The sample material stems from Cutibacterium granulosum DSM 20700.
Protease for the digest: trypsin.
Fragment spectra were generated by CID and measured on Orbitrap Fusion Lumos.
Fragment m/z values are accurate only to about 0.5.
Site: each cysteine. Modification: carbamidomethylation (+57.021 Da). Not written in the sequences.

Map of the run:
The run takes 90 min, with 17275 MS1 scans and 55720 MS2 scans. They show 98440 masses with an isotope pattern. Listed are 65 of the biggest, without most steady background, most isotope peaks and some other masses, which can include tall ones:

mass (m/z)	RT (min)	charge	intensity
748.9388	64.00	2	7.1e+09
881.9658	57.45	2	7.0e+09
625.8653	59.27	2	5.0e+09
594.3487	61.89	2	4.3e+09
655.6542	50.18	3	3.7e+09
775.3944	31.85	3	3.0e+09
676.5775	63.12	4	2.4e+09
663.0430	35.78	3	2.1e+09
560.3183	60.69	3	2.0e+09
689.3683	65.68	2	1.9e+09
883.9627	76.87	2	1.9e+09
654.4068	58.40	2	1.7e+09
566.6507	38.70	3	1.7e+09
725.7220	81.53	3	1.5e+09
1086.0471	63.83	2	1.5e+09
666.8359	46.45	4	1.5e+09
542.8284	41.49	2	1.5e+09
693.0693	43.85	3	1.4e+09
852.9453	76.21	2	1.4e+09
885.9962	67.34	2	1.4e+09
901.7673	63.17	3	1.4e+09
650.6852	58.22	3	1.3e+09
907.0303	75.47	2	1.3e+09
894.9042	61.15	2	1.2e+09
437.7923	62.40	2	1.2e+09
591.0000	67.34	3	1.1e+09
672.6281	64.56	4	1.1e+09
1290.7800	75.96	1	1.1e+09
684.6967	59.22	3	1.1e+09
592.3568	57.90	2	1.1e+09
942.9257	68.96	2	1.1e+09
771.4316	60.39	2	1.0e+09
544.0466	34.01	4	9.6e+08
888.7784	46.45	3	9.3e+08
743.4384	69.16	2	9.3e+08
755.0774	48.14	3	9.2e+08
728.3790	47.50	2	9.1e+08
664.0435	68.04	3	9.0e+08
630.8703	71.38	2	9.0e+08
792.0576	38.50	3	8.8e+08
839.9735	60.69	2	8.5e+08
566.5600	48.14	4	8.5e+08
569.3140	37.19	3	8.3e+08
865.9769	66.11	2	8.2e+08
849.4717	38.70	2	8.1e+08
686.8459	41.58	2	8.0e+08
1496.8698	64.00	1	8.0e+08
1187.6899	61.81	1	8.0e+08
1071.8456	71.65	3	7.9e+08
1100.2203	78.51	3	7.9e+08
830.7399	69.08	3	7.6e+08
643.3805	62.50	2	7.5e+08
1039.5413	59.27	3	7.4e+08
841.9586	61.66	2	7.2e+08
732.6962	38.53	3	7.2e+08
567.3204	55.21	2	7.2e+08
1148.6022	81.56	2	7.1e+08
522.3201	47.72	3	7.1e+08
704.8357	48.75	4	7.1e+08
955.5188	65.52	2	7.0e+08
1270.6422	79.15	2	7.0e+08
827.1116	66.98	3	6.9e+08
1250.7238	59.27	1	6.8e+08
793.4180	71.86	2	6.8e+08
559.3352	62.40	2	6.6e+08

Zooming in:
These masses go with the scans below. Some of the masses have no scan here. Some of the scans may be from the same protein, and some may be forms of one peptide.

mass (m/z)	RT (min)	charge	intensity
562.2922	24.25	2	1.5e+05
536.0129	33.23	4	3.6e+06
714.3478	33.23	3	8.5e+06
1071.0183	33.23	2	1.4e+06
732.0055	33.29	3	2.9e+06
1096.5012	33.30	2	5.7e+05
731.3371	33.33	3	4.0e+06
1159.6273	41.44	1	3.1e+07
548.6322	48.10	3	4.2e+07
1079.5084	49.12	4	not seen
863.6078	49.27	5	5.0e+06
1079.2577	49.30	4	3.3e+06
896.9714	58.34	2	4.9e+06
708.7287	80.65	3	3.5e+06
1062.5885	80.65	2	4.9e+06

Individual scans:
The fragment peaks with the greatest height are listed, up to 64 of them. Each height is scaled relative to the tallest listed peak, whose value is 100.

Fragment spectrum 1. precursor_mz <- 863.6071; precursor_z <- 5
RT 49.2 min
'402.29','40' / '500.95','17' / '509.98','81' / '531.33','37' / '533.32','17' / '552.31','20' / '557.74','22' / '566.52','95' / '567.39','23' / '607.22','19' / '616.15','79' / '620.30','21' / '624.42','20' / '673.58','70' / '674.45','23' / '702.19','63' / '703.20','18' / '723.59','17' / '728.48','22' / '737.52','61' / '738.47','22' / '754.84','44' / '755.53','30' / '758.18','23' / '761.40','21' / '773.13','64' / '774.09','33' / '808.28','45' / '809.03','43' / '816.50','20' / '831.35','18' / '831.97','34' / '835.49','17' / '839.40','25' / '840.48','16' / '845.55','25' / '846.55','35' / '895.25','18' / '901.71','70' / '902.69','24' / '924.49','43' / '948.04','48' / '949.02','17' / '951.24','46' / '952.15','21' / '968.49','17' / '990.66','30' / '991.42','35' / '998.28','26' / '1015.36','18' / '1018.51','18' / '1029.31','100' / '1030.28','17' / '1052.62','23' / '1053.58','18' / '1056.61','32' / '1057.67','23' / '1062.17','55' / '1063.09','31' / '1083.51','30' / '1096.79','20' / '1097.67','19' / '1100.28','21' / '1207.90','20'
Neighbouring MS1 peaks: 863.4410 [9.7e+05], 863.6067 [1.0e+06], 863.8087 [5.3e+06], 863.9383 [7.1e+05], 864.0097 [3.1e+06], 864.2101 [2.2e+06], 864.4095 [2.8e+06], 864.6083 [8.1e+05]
Leading candidate: GSTHQLHEQLVDGAASTFDKYQVSVTCSAIDEHGNPTGEK [firm, 99%]
Source protein: SpaA-like prealbumin fold domain-containing protein (L860_00865, A0A9X5R1J3)
Peak annotations: b9++ at 509.98, y5 at 531.33, b10++ at 566.52, b11++ at 616.15, b6 at 624.42, b12++ at 673.58, y7 or b13++ at 702.19, b14++ at 737.52, b7 at 761.40, b15++ at 773.13, b16++ at 816.50, y8 at 839.40, y8 M+1 at 840.48, y25+++ at 924.49, y26+++ at 948.04, y9 at 968.49, y28+++ at 990.66, b19++ at 998.28, b9 at 1018.51, b20++ or y30+++ at 1062.17, y10 at 1083.51, y20++ at 1096.79, b22++ at 1207.90

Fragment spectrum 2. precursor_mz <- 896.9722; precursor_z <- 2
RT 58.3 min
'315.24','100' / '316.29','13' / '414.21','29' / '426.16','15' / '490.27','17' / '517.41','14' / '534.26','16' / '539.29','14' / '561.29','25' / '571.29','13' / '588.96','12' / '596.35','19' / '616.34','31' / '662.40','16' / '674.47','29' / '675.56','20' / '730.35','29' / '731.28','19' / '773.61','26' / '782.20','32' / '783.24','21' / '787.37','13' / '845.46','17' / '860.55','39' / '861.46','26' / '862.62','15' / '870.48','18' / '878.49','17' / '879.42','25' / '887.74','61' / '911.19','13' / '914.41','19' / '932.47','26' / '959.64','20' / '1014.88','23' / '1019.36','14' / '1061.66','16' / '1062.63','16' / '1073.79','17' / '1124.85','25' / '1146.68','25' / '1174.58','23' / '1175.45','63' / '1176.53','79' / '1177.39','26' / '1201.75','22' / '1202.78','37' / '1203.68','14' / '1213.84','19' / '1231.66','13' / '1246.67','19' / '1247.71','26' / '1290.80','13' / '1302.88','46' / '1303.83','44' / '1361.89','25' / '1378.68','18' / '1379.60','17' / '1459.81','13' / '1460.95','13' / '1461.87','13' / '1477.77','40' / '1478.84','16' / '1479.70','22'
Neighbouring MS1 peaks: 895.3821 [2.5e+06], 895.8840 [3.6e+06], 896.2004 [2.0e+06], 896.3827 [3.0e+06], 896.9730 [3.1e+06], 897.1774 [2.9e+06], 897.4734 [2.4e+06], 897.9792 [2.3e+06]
Leading candidate: no confident match

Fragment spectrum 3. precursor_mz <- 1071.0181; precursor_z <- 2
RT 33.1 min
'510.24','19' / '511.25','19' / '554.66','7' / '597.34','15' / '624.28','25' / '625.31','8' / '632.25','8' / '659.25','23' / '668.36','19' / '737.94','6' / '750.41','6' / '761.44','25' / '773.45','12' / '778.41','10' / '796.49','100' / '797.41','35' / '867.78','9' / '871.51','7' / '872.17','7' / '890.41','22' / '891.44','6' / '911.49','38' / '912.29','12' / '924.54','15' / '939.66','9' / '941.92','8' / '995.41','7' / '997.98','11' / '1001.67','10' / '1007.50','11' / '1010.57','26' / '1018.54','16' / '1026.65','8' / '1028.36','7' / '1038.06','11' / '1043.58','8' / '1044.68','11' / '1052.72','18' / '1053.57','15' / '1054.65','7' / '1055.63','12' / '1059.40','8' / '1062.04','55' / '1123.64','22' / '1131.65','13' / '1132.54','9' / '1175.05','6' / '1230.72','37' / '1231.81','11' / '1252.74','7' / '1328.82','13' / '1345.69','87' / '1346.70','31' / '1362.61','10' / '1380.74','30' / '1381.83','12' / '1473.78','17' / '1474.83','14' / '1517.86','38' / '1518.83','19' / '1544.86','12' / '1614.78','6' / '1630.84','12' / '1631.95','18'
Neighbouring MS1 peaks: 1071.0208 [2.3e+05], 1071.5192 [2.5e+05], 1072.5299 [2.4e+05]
Compared with scan 1, the neutral mass is about 2172.98 Da lighter. Recurring here: scan 1's b6, b7 and b9.
Leading candidate: GSTHQLHEQLVDGAASTFDK [firm, 99%]
Source protein: SpaA-like prealbumin fold domain-containing protein (L860_00865, A0A9X5R1J3)
Peak annotations: y4 at 510.24, b5 at 511.25, y5 at 597.34, b6 at 624.28, b6 M+1 at 625.31, y6 at 668.36, y14-H2O++ at 750.41, b7 at 761.44, y8-H2O at 778.41, y8 at 796.49, y8 M+1 at 797.41, b8 at 890.41, b8 M+1 at 891.44, y9 at 911.49, y17-H2O++ at 939.66, y10 at 1010.57, b9 at 1018.54, parent-H2O++ at 1062.04, y11 at 1123.64, b10 at 1131.65, b10 M+1 at 1132.54, b11 at 1230.72, b11 M+1 at 1231.81, b12 at 1345.69, b12 M+1 at 1346.70, y13 at 1380.74, y13 M+1 at 1381.83, b14 at 1473.78, b14 M+1 at 1474.83, y14 at 1517.86, y14 M+1 at 1518.83, b15 at 1544.86, b16-NH3 at 1614.78, y15 at 1630.84, b16 at 1631.95

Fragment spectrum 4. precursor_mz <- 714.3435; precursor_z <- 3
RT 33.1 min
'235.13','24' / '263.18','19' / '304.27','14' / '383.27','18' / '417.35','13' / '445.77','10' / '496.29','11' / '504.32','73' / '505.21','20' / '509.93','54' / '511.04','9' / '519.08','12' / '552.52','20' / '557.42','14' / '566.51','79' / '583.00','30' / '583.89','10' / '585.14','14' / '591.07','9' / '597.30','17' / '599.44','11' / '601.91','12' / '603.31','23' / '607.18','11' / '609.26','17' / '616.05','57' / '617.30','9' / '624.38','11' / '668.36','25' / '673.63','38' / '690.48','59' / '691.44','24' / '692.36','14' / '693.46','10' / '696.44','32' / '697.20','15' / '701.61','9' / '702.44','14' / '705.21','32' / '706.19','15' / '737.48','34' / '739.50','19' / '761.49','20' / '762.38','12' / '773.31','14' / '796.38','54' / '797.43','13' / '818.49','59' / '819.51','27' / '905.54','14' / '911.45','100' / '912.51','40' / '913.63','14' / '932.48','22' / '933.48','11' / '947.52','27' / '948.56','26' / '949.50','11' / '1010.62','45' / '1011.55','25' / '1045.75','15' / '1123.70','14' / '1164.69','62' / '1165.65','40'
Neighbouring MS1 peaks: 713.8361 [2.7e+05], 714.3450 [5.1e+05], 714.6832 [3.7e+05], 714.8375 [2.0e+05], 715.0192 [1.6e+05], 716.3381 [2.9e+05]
Same neutral mass as scan 3, at another charge and at about the same time. Shared peaks include that scan's b6, b7, y5, y6, y8, y9, y10 and y11.
Leading candidate: GSTHQLHEQLVDGAASTFDK [good, 90%]
Source protein: SpaA-like prealbumin fold domain-containing protein (L860_00865, A0A9X5R1J3)
Peak annotations: b4 at 383.27, b8++ at 445.77, b9++ at 509.93, b10-H2O++ at 557.42, b10++ at 566.51, y5 at 597.30, b11++ at 616.05, b6 at 624.38, y6 at 668.36, b12++ at 673.63, b14++ at 737.48, y7 at 739.50, b7 at 761.49, b7 M+1 at 762.38, y8 at 796.38, y8 M+1 at 797.43, y9 at 911.45, y9 M+1 at 912.51, y10 at 1010.62, y10 M+1 at 1011.55, y11 at 1123.70

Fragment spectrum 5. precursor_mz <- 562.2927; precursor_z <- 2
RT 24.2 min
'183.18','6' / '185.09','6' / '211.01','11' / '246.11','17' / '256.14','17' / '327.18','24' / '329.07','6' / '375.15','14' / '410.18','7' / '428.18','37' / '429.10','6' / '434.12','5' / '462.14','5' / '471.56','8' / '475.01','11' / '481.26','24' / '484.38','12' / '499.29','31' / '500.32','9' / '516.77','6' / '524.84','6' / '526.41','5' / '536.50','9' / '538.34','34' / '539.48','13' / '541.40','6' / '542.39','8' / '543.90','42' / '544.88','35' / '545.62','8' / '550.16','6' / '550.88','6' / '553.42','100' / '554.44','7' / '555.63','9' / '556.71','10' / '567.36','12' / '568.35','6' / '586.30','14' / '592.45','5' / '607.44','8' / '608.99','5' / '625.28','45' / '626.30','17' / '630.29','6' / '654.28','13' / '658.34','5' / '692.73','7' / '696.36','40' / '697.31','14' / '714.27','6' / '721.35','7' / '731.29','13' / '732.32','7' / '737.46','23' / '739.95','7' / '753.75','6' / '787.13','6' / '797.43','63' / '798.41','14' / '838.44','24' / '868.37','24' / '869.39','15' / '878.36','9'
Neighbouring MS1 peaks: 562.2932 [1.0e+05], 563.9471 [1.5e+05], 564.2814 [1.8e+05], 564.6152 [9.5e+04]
Leading candidate: GVVATASYEAR [firm, 99%]
Source protein: DNA polymerase IV (dinB, A0A9X5LQM8)
Peak annotations: y2 at 246.11, b3 at 256.14, b4 at 327.18, y3 at 375.15, b5-H2O at 410.18, b5 at 428.18, b5 M+1 at 429.10, b6-H2O at 481.26, y9++ at 484.38, b6 at 499.29, b6 M+1 at 500.32, y4 at 538.34, y4 M+1 at 539.48, parent-H2O++ at 553.42, b7 at 586.30, y5 at 625.28, y5 M+1 at 626.30, y6 at 696.36, y6 M+1 at 697.31, a8 at 721.35, b8-H2O at 731.29, b8-H2O M+1 at 732.32, y7 at 797.43, y7 M+1 at 798.41, y8 at 868.37, y8 M+1 at 869.39, b9 at 878.36

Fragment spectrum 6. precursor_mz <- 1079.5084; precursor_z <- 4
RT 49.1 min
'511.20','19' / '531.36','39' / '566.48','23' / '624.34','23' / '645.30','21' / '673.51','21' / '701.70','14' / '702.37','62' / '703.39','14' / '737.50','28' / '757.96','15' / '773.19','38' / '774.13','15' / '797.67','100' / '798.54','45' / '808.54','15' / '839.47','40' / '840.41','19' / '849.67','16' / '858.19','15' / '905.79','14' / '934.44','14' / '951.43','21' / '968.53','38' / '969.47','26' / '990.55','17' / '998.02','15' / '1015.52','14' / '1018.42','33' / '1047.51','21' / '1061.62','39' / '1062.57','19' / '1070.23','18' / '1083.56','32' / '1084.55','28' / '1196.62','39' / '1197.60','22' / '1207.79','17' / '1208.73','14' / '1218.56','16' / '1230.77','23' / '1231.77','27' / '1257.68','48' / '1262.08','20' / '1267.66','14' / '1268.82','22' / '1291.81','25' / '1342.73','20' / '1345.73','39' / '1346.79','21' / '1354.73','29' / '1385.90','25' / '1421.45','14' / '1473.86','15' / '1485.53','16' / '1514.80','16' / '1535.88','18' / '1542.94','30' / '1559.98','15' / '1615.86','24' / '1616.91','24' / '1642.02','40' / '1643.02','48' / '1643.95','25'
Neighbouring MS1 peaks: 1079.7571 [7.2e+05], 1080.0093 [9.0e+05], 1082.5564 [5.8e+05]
Leading candidate: GSTHQLHEQLVDGAASTFDKYQ[Deamidated]VSVTCSAIDEHGNPTGEK [tentative, 40%]; or GSTHQLHEQLVDGAASTFDKYQVSVTCSAIDEHGNPTGEK isolated at M+1 [tentative, 40%]; or GSTHQLHEQLVDGAASTFDKYQVSVTCSAIDEHGN[Deamidated]PTGEK [speculative, 5%]
Source protein: SpaA-like prealbumin fold domain-containing protein (L860_00865, A0A9X5R1J3)
Peak annotations (top candidate): b5 at 511.20, y5 at 531.36, b10++ at 566.48, b6 at 624.34, y6 at 645.30, b12++ at 673.51, y7 at 702.37, y7 M+1 at 703.39, b14++ at 737.50, y14++ at 757.96, b15++ at 773.19, y15++ at 808.54, y8 at 839.47, y8 M+1 at 840.41, y16++ or b17-H2O++ at 858.19, y9 at 968.53, y9 M+1 at 969.47, a9 at 990.55, b19++ at 998.02, y19++ at 1015.52, b9 at 1018.42, y10 at 1083.56, y10 M+1 at 1084.55, y11 at 1196.62, y11 M+1 at 1197.60, b11 at 1230.77, b23++ at 1257.68, y12 at 1267.66, y24++ at 1342.73, b12 at 1345.73, b12 M+1 at 1346.79, y13 at 1354.73, b14 at 1473.86, y14 at 1514.80, y15 at 1615.86

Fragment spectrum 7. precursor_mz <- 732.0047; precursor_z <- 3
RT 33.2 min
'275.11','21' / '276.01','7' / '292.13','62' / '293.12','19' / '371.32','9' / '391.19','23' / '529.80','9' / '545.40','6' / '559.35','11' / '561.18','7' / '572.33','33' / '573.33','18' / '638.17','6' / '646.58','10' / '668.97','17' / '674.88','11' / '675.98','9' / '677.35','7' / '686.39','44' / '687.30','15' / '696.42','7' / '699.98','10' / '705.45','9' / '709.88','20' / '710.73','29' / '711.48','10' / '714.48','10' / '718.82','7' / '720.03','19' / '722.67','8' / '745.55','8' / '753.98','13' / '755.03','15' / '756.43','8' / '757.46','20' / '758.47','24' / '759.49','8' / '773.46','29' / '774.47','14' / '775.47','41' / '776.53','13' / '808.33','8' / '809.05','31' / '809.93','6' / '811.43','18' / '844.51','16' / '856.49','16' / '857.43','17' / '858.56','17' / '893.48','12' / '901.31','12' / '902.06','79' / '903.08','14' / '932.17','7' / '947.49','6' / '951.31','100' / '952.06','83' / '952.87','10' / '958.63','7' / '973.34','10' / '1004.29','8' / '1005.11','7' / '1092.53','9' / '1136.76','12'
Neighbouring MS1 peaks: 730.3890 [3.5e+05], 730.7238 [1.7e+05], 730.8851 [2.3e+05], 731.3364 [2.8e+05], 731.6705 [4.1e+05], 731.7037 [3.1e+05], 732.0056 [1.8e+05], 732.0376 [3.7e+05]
Leading candidate: YQVSVTCSAIDEHGN[Deamidated]PTGEK isolated at M+1 [fair, 70%]; or YQVSVTCSAIDEHGNPTGEK isolated at M+2 [speculative, 20%]
Source protein: SpaA-like prealbumin fold domain-containing protein (L860_00865, A0A9X5R1J3)
Peak annotations (top candidate): b2-NH3 at 275.11, b2 at 292.13, b3 at 391.19, b5-H2O at 559.35, y7-NH3 at 686.39, y7-NH3 M+1 at 687.30, y14++ at 758.47, y15++ at 809.05, y16++ at 858.56, y17++ at 902.06, y18++ at 951.31

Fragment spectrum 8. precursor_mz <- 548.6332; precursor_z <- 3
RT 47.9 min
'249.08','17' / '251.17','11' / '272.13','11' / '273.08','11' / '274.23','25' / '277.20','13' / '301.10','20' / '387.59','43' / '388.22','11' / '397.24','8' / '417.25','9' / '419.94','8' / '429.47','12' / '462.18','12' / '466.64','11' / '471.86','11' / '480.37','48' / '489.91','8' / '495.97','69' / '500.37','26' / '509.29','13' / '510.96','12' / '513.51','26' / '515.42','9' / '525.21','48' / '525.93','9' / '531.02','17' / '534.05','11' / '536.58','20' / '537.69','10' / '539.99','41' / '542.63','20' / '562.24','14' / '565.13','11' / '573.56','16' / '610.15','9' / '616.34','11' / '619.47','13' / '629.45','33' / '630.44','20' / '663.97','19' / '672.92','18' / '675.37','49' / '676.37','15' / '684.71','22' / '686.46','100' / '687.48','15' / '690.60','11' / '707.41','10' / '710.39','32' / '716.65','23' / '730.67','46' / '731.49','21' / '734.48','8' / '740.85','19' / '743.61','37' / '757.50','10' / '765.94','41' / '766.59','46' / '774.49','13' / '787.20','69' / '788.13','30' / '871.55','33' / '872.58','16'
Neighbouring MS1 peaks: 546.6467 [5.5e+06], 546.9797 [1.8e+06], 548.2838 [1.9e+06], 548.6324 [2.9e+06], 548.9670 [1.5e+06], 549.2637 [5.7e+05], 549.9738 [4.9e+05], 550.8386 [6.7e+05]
Leading candidate: no reliable match

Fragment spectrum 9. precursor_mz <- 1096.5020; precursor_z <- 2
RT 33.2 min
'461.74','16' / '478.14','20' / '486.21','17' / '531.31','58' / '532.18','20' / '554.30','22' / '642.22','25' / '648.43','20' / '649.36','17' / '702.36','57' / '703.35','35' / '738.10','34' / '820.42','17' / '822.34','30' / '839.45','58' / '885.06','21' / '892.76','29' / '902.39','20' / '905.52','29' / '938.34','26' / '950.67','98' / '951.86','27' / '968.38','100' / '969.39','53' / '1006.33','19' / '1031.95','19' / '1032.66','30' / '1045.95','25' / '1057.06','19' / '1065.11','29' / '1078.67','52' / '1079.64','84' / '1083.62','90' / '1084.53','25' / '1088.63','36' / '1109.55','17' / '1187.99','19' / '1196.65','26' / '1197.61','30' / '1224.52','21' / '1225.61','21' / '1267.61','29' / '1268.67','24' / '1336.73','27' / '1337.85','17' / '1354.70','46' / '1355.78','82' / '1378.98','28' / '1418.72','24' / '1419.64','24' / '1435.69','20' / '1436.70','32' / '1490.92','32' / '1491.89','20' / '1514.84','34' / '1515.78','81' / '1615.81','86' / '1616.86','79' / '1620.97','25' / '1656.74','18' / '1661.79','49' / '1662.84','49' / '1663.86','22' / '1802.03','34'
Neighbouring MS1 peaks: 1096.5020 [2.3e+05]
Compared with scan 1, this peptide measures about 2122.01 Da lighter. The peaks in common include that scan's y5, y8, y9 and y10.
Leading candidate: YQVSVTCSAIDEHGNPTGEK [firm, 99%]
Source protein: SpaA-like prealbumin fold domain-containing protein (L860_00865, A0A9X5R1J3)
Peak annotations: y5 at 531.31, y5 M+1 at 532.18, y7 at 702.36, b7-H2O at 820.42, y8 at 839.45, y9 at 968.38, y9 M+1 at 969.39, y10 at 1083.62, y10 M+1 at 1084.53, b10 at 1109.55, y11 at 1196.65, b11 at 1224.52, b11 M+1 at 1225.61, y12 at 1267.61, y12 M+1 at 1268.67, b12-NH3 or y13-H2O at 1336.73, y13 at 1354.70, y14 at 1514.84, y15 at 1615.81, y15 M+1 at 1616.86, b15 at 1661.79, b15 M+1 at 1662.84, y17 at 1802.03

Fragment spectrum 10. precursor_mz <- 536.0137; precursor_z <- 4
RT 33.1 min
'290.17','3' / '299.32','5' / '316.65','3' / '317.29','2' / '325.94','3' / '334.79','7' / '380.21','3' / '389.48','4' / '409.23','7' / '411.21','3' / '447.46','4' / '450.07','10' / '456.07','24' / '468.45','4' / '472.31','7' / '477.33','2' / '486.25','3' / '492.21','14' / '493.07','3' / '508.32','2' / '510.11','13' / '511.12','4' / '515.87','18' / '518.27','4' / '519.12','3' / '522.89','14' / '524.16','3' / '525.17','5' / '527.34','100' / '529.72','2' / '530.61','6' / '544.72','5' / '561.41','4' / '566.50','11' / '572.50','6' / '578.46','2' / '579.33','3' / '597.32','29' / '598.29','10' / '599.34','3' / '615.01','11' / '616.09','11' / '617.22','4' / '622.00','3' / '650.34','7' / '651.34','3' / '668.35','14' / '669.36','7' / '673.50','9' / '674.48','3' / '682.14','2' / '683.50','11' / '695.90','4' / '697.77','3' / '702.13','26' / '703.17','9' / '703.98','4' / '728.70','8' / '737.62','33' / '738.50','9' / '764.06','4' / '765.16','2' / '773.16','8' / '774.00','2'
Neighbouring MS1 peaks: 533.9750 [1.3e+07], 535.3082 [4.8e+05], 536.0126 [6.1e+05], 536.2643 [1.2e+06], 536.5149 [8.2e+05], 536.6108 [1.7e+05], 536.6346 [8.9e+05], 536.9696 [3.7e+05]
The same neutral mass as scan 4, at another charge and at about the same time. Shared peaks include scan 4's b10++, b12++, b14++, y5 and y6.
Leading candidate: GSTHQLHEQLVDGAASTFDK [good, 90%]
Source protein: SpaA-like prealbumin fold domain-containing protein (L860_00865, A0A9X5R1J3)
Peak annotations: y3 at 409.23, y4-H2O or b14+++ at 492.21, y4 or b9++ at 510.11, b15+++ at 515.87, b10++ at 566.50, y5 at 597.32, y5 M+1 at 598.29, y6 at 668.35, y6 M+1 at 669.36, b12++ at 673.50, b13++ at 702.13, b14++ at 737.62, b15++ at 773.16

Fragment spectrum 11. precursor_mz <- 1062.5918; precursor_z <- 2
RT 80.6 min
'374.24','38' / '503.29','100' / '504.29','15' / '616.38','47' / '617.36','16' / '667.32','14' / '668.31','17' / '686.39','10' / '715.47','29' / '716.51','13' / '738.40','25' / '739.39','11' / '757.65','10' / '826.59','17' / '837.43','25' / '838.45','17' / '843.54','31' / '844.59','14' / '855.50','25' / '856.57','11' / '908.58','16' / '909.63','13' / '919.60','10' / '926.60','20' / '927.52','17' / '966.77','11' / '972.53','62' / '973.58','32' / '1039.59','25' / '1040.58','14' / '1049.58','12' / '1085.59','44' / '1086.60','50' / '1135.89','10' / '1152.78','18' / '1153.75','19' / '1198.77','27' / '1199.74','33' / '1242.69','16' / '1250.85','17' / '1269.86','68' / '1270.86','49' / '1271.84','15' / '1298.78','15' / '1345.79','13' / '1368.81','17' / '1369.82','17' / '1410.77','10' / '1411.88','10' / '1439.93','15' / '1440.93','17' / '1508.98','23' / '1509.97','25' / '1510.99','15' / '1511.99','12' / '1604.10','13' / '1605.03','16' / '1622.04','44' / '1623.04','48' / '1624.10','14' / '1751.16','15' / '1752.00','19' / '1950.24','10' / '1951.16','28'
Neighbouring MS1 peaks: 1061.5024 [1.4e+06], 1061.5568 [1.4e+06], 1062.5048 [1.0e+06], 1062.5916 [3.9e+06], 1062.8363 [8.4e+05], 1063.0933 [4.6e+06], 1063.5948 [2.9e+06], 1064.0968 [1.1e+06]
Leading candidate: SVIDQAAAVAILEQVLEQAR [firm, 99%]
Source protein: Putative pre-16S rRNA nuclease (H641_01603, U1FFX1)
Peak annotations: y3 at 374.24, y4 at 503.29, y4 M+1 at 504.29, y5 at 616.38, y5 M+1 at 617.36, b7-H2O at 667.32, b7-NH3 at 668.31, y6 at 715.47, y6 M+1 at 716.51, b8-H2O at 738.40, b9-H2O at 837.43, y7 at 843.54, y7 M+1 at 844.59, b9 at 855.50, b9 M+1 at 856.57, b10-H2O at 908.58, b10 at 926.60, y8 at 972.53, y8 M+1 at 973.58, b11 at 1039.59, b11 M+1 at 1040.58, y9 at 1085.59, b12 at 1152.78, y10 at 1198.77, y11 at 1269.86, y11 M+1 at 1270.86, y12 at 1368.81, y12 M+1 at 1369.82, y13 at 1439.93, y13 M+1 at 1440.93, b15 at 1508.98, b15 M+1 at 1509.97, b16-NH3 at 1605.03, b16 at 1622.04, b16 M+1 at 1623.04, b19 at 1950.24

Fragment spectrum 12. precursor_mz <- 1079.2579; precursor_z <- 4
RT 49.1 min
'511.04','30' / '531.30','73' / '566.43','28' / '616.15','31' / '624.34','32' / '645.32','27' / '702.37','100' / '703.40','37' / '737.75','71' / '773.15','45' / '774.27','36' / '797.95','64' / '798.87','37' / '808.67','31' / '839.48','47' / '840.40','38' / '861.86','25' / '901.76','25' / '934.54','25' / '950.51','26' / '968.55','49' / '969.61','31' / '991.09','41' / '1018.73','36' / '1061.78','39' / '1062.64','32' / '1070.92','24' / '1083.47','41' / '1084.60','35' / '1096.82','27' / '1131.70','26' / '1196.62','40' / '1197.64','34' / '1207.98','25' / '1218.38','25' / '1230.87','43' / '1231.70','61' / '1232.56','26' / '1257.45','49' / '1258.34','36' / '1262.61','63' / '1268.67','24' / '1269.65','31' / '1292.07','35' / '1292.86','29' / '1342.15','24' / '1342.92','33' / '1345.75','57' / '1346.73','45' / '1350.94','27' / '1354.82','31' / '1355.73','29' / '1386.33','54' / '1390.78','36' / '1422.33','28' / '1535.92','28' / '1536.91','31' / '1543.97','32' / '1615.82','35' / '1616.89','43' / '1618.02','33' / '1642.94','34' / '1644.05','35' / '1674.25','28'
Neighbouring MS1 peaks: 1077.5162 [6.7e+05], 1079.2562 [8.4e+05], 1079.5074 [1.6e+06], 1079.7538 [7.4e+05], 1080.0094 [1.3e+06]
Same neutral mass as scan 1, in a different charge state and at about the same time. Shared peaks include that scan's b11++, b15++, b22++, y5, y8, y9, y10 and y20++.
Leading candidate: GSTHQLHEQLVDGAASTFDKYQVSVTCSAIDEHGNPTGEK [firm, 99%]
Source protein: SpaA-like prealbumin fold domain-containing protein (L860_00865, A0A9X5R1J3)
Peak annotations: y5 at 531.30, b10++ at 566.43, b11++ at 616.15, b6 at 624.34, y6 at 645.32, y7 at 702.37, y7 M+1 at 703.40, b15++ at 773.15, y8 at 839.48, y17++ at 901.76, b26+++ at 934.54, y9-H2O at 950.51, y9 at 968.55, y9 M+1 at 969.61, y10 at 1083.47, y10 M+1 at 1084.60, y20++ at 1096.82, b10 at 1131.70, y11 at 1196.62, y11 M+1 at 1197.64, b22++ at 1207.98, y22++ at 1218.38, b23++ at 1257.45, y35+++ at 1268.67, y24++ at 1342.15, b12 at 1345.75, b12 M+1 at 1346.73, y13 at 1354.82, y13 M+1 at 1355.73, y15 at 1615.82, b31++ at 1674.25

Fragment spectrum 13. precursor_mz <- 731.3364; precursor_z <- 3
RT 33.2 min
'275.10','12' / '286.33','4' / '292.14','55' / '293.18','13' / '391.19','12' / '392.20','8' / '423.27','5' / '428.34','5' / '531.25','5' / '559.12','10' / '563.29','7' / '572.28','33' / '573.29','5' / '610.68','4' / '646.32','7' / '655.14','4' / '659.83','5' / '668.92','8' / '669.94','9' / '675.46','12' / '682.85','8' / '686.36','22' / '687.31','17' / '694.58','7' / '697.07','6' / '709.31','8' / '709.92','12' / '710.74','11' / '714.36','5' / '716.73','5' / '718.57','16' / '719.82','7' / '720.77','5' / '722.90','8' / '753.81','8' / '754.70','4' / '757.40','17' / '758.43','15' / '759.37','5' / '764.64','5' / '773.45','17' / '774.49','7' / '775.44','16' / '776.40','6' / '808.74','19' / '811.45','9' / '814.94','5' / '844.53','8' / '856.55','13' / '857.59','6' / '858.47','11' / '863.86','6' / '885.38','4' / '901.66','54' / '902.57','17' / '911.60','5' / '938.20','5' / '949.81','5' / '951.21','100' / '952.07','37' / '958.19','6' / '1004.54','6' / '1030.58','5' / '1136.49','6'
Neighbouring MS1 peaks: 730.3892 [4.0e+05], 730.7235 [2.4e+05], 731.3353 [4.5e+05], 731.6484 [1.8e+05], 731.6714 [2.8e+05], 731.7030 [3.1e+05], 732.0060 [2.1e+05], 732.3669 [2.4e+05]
Leading candidate: YQVSVTCSAIDEHGNPTGEK [good, 90%]
Source protein: SpaA-like prealbumin fold domain-containing protein (L860_00865, A0A9X5R1J3)
Peak annotations: b2-NH3 at 275.10, b2 at 292.14, b3 at 391.19, y5 at 531.25, y16+++ at 572.28, y15++ at 808.74, y17++ at 901.66, y18++ at 951.21

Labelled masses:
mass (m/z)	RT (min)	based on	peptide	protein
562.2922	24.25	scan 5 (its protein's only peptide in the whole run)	GVVATASYEAR	dinB (rests on one peptide)
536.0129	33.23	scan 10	GSTHQLHEQLVDGAASTFDK	SpaA-like prealbumin fold domain-containing protein (A0A9X5R1J3)
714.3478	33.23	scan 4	GSTHQLHEQLVDGAASTFDK	SpaA-like prealbumin fold domain-containing protein (A0A9X5R1J3)
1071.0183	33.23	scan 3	GSTHQLHEQLVDGAASTFDK	SpaA-like prealbumin fold domain-containing protein (A0A9X5R1J3)
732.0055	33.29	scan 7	YQVSVTCSAIDEHGN[Deamidated]PTGEK isolated at M+1 (uncertain)	SpaA-like prealbumin fold domain-containing protein (A0A9X5R1J3)
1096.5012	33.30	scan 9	YQVSVTCSAIDEHGNPTGEK	SpaA-like prealbumin fold domain-containing protein (A0A9X5R1J3)
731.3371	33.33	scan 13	YQVSVTCSAIDEHGNPTGEK	SpaA-like prealbumin fold domain-containing protein (A0A9X5R1J3)
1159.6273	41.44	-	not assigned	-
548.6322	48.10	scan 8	not assigned	-
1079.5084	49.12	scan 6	GSTHQLHEQLVDGAASTFDKYQ[Deamidated]VSVTCSAIDEHGNPTGEK (modification uncertain)	SpaA-like prealbumin fold domain-containing protein (A0A9X5R1J3)
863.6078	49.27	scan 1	GSTHQLHEQLVDGAASTFDKYQVSVTCSAIDEHGNPTGEK	SpaA-like prealbumin fold domain-containing protein (A0A9X5R1J3)
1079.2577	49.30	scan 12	GSTHQLHEQLVDGAASTFDKYQVSVTCSAIDEHGNPTGEK	SpaA-like prealbumin fold domain-containing protein (A0A9X5R1J3)
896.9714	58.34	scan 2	not assigned	-
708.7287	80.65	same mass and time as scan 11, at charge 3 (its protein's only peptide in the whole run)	SVIDQAAAVAILEQVLEQAR	Putative pre-16S rRNA nuclease (U1FFX1) (rests on one peptide)
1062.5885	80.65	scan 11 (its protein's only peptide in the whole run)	SVIDQAAAVAILEQVLEQAR	Putative pre-16S rRNA nuclease (U1FFX1) (rests on one peptide)

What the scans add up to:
- Scans 1, 3, 4, 6, 7, 9, 10, 12 and 13: 3 peptides of SpaA-like prealbumin fold domain-containing protein (L860_00865, A0A9X5R1J3). These scans cover residues 379-418 of its 505 residues.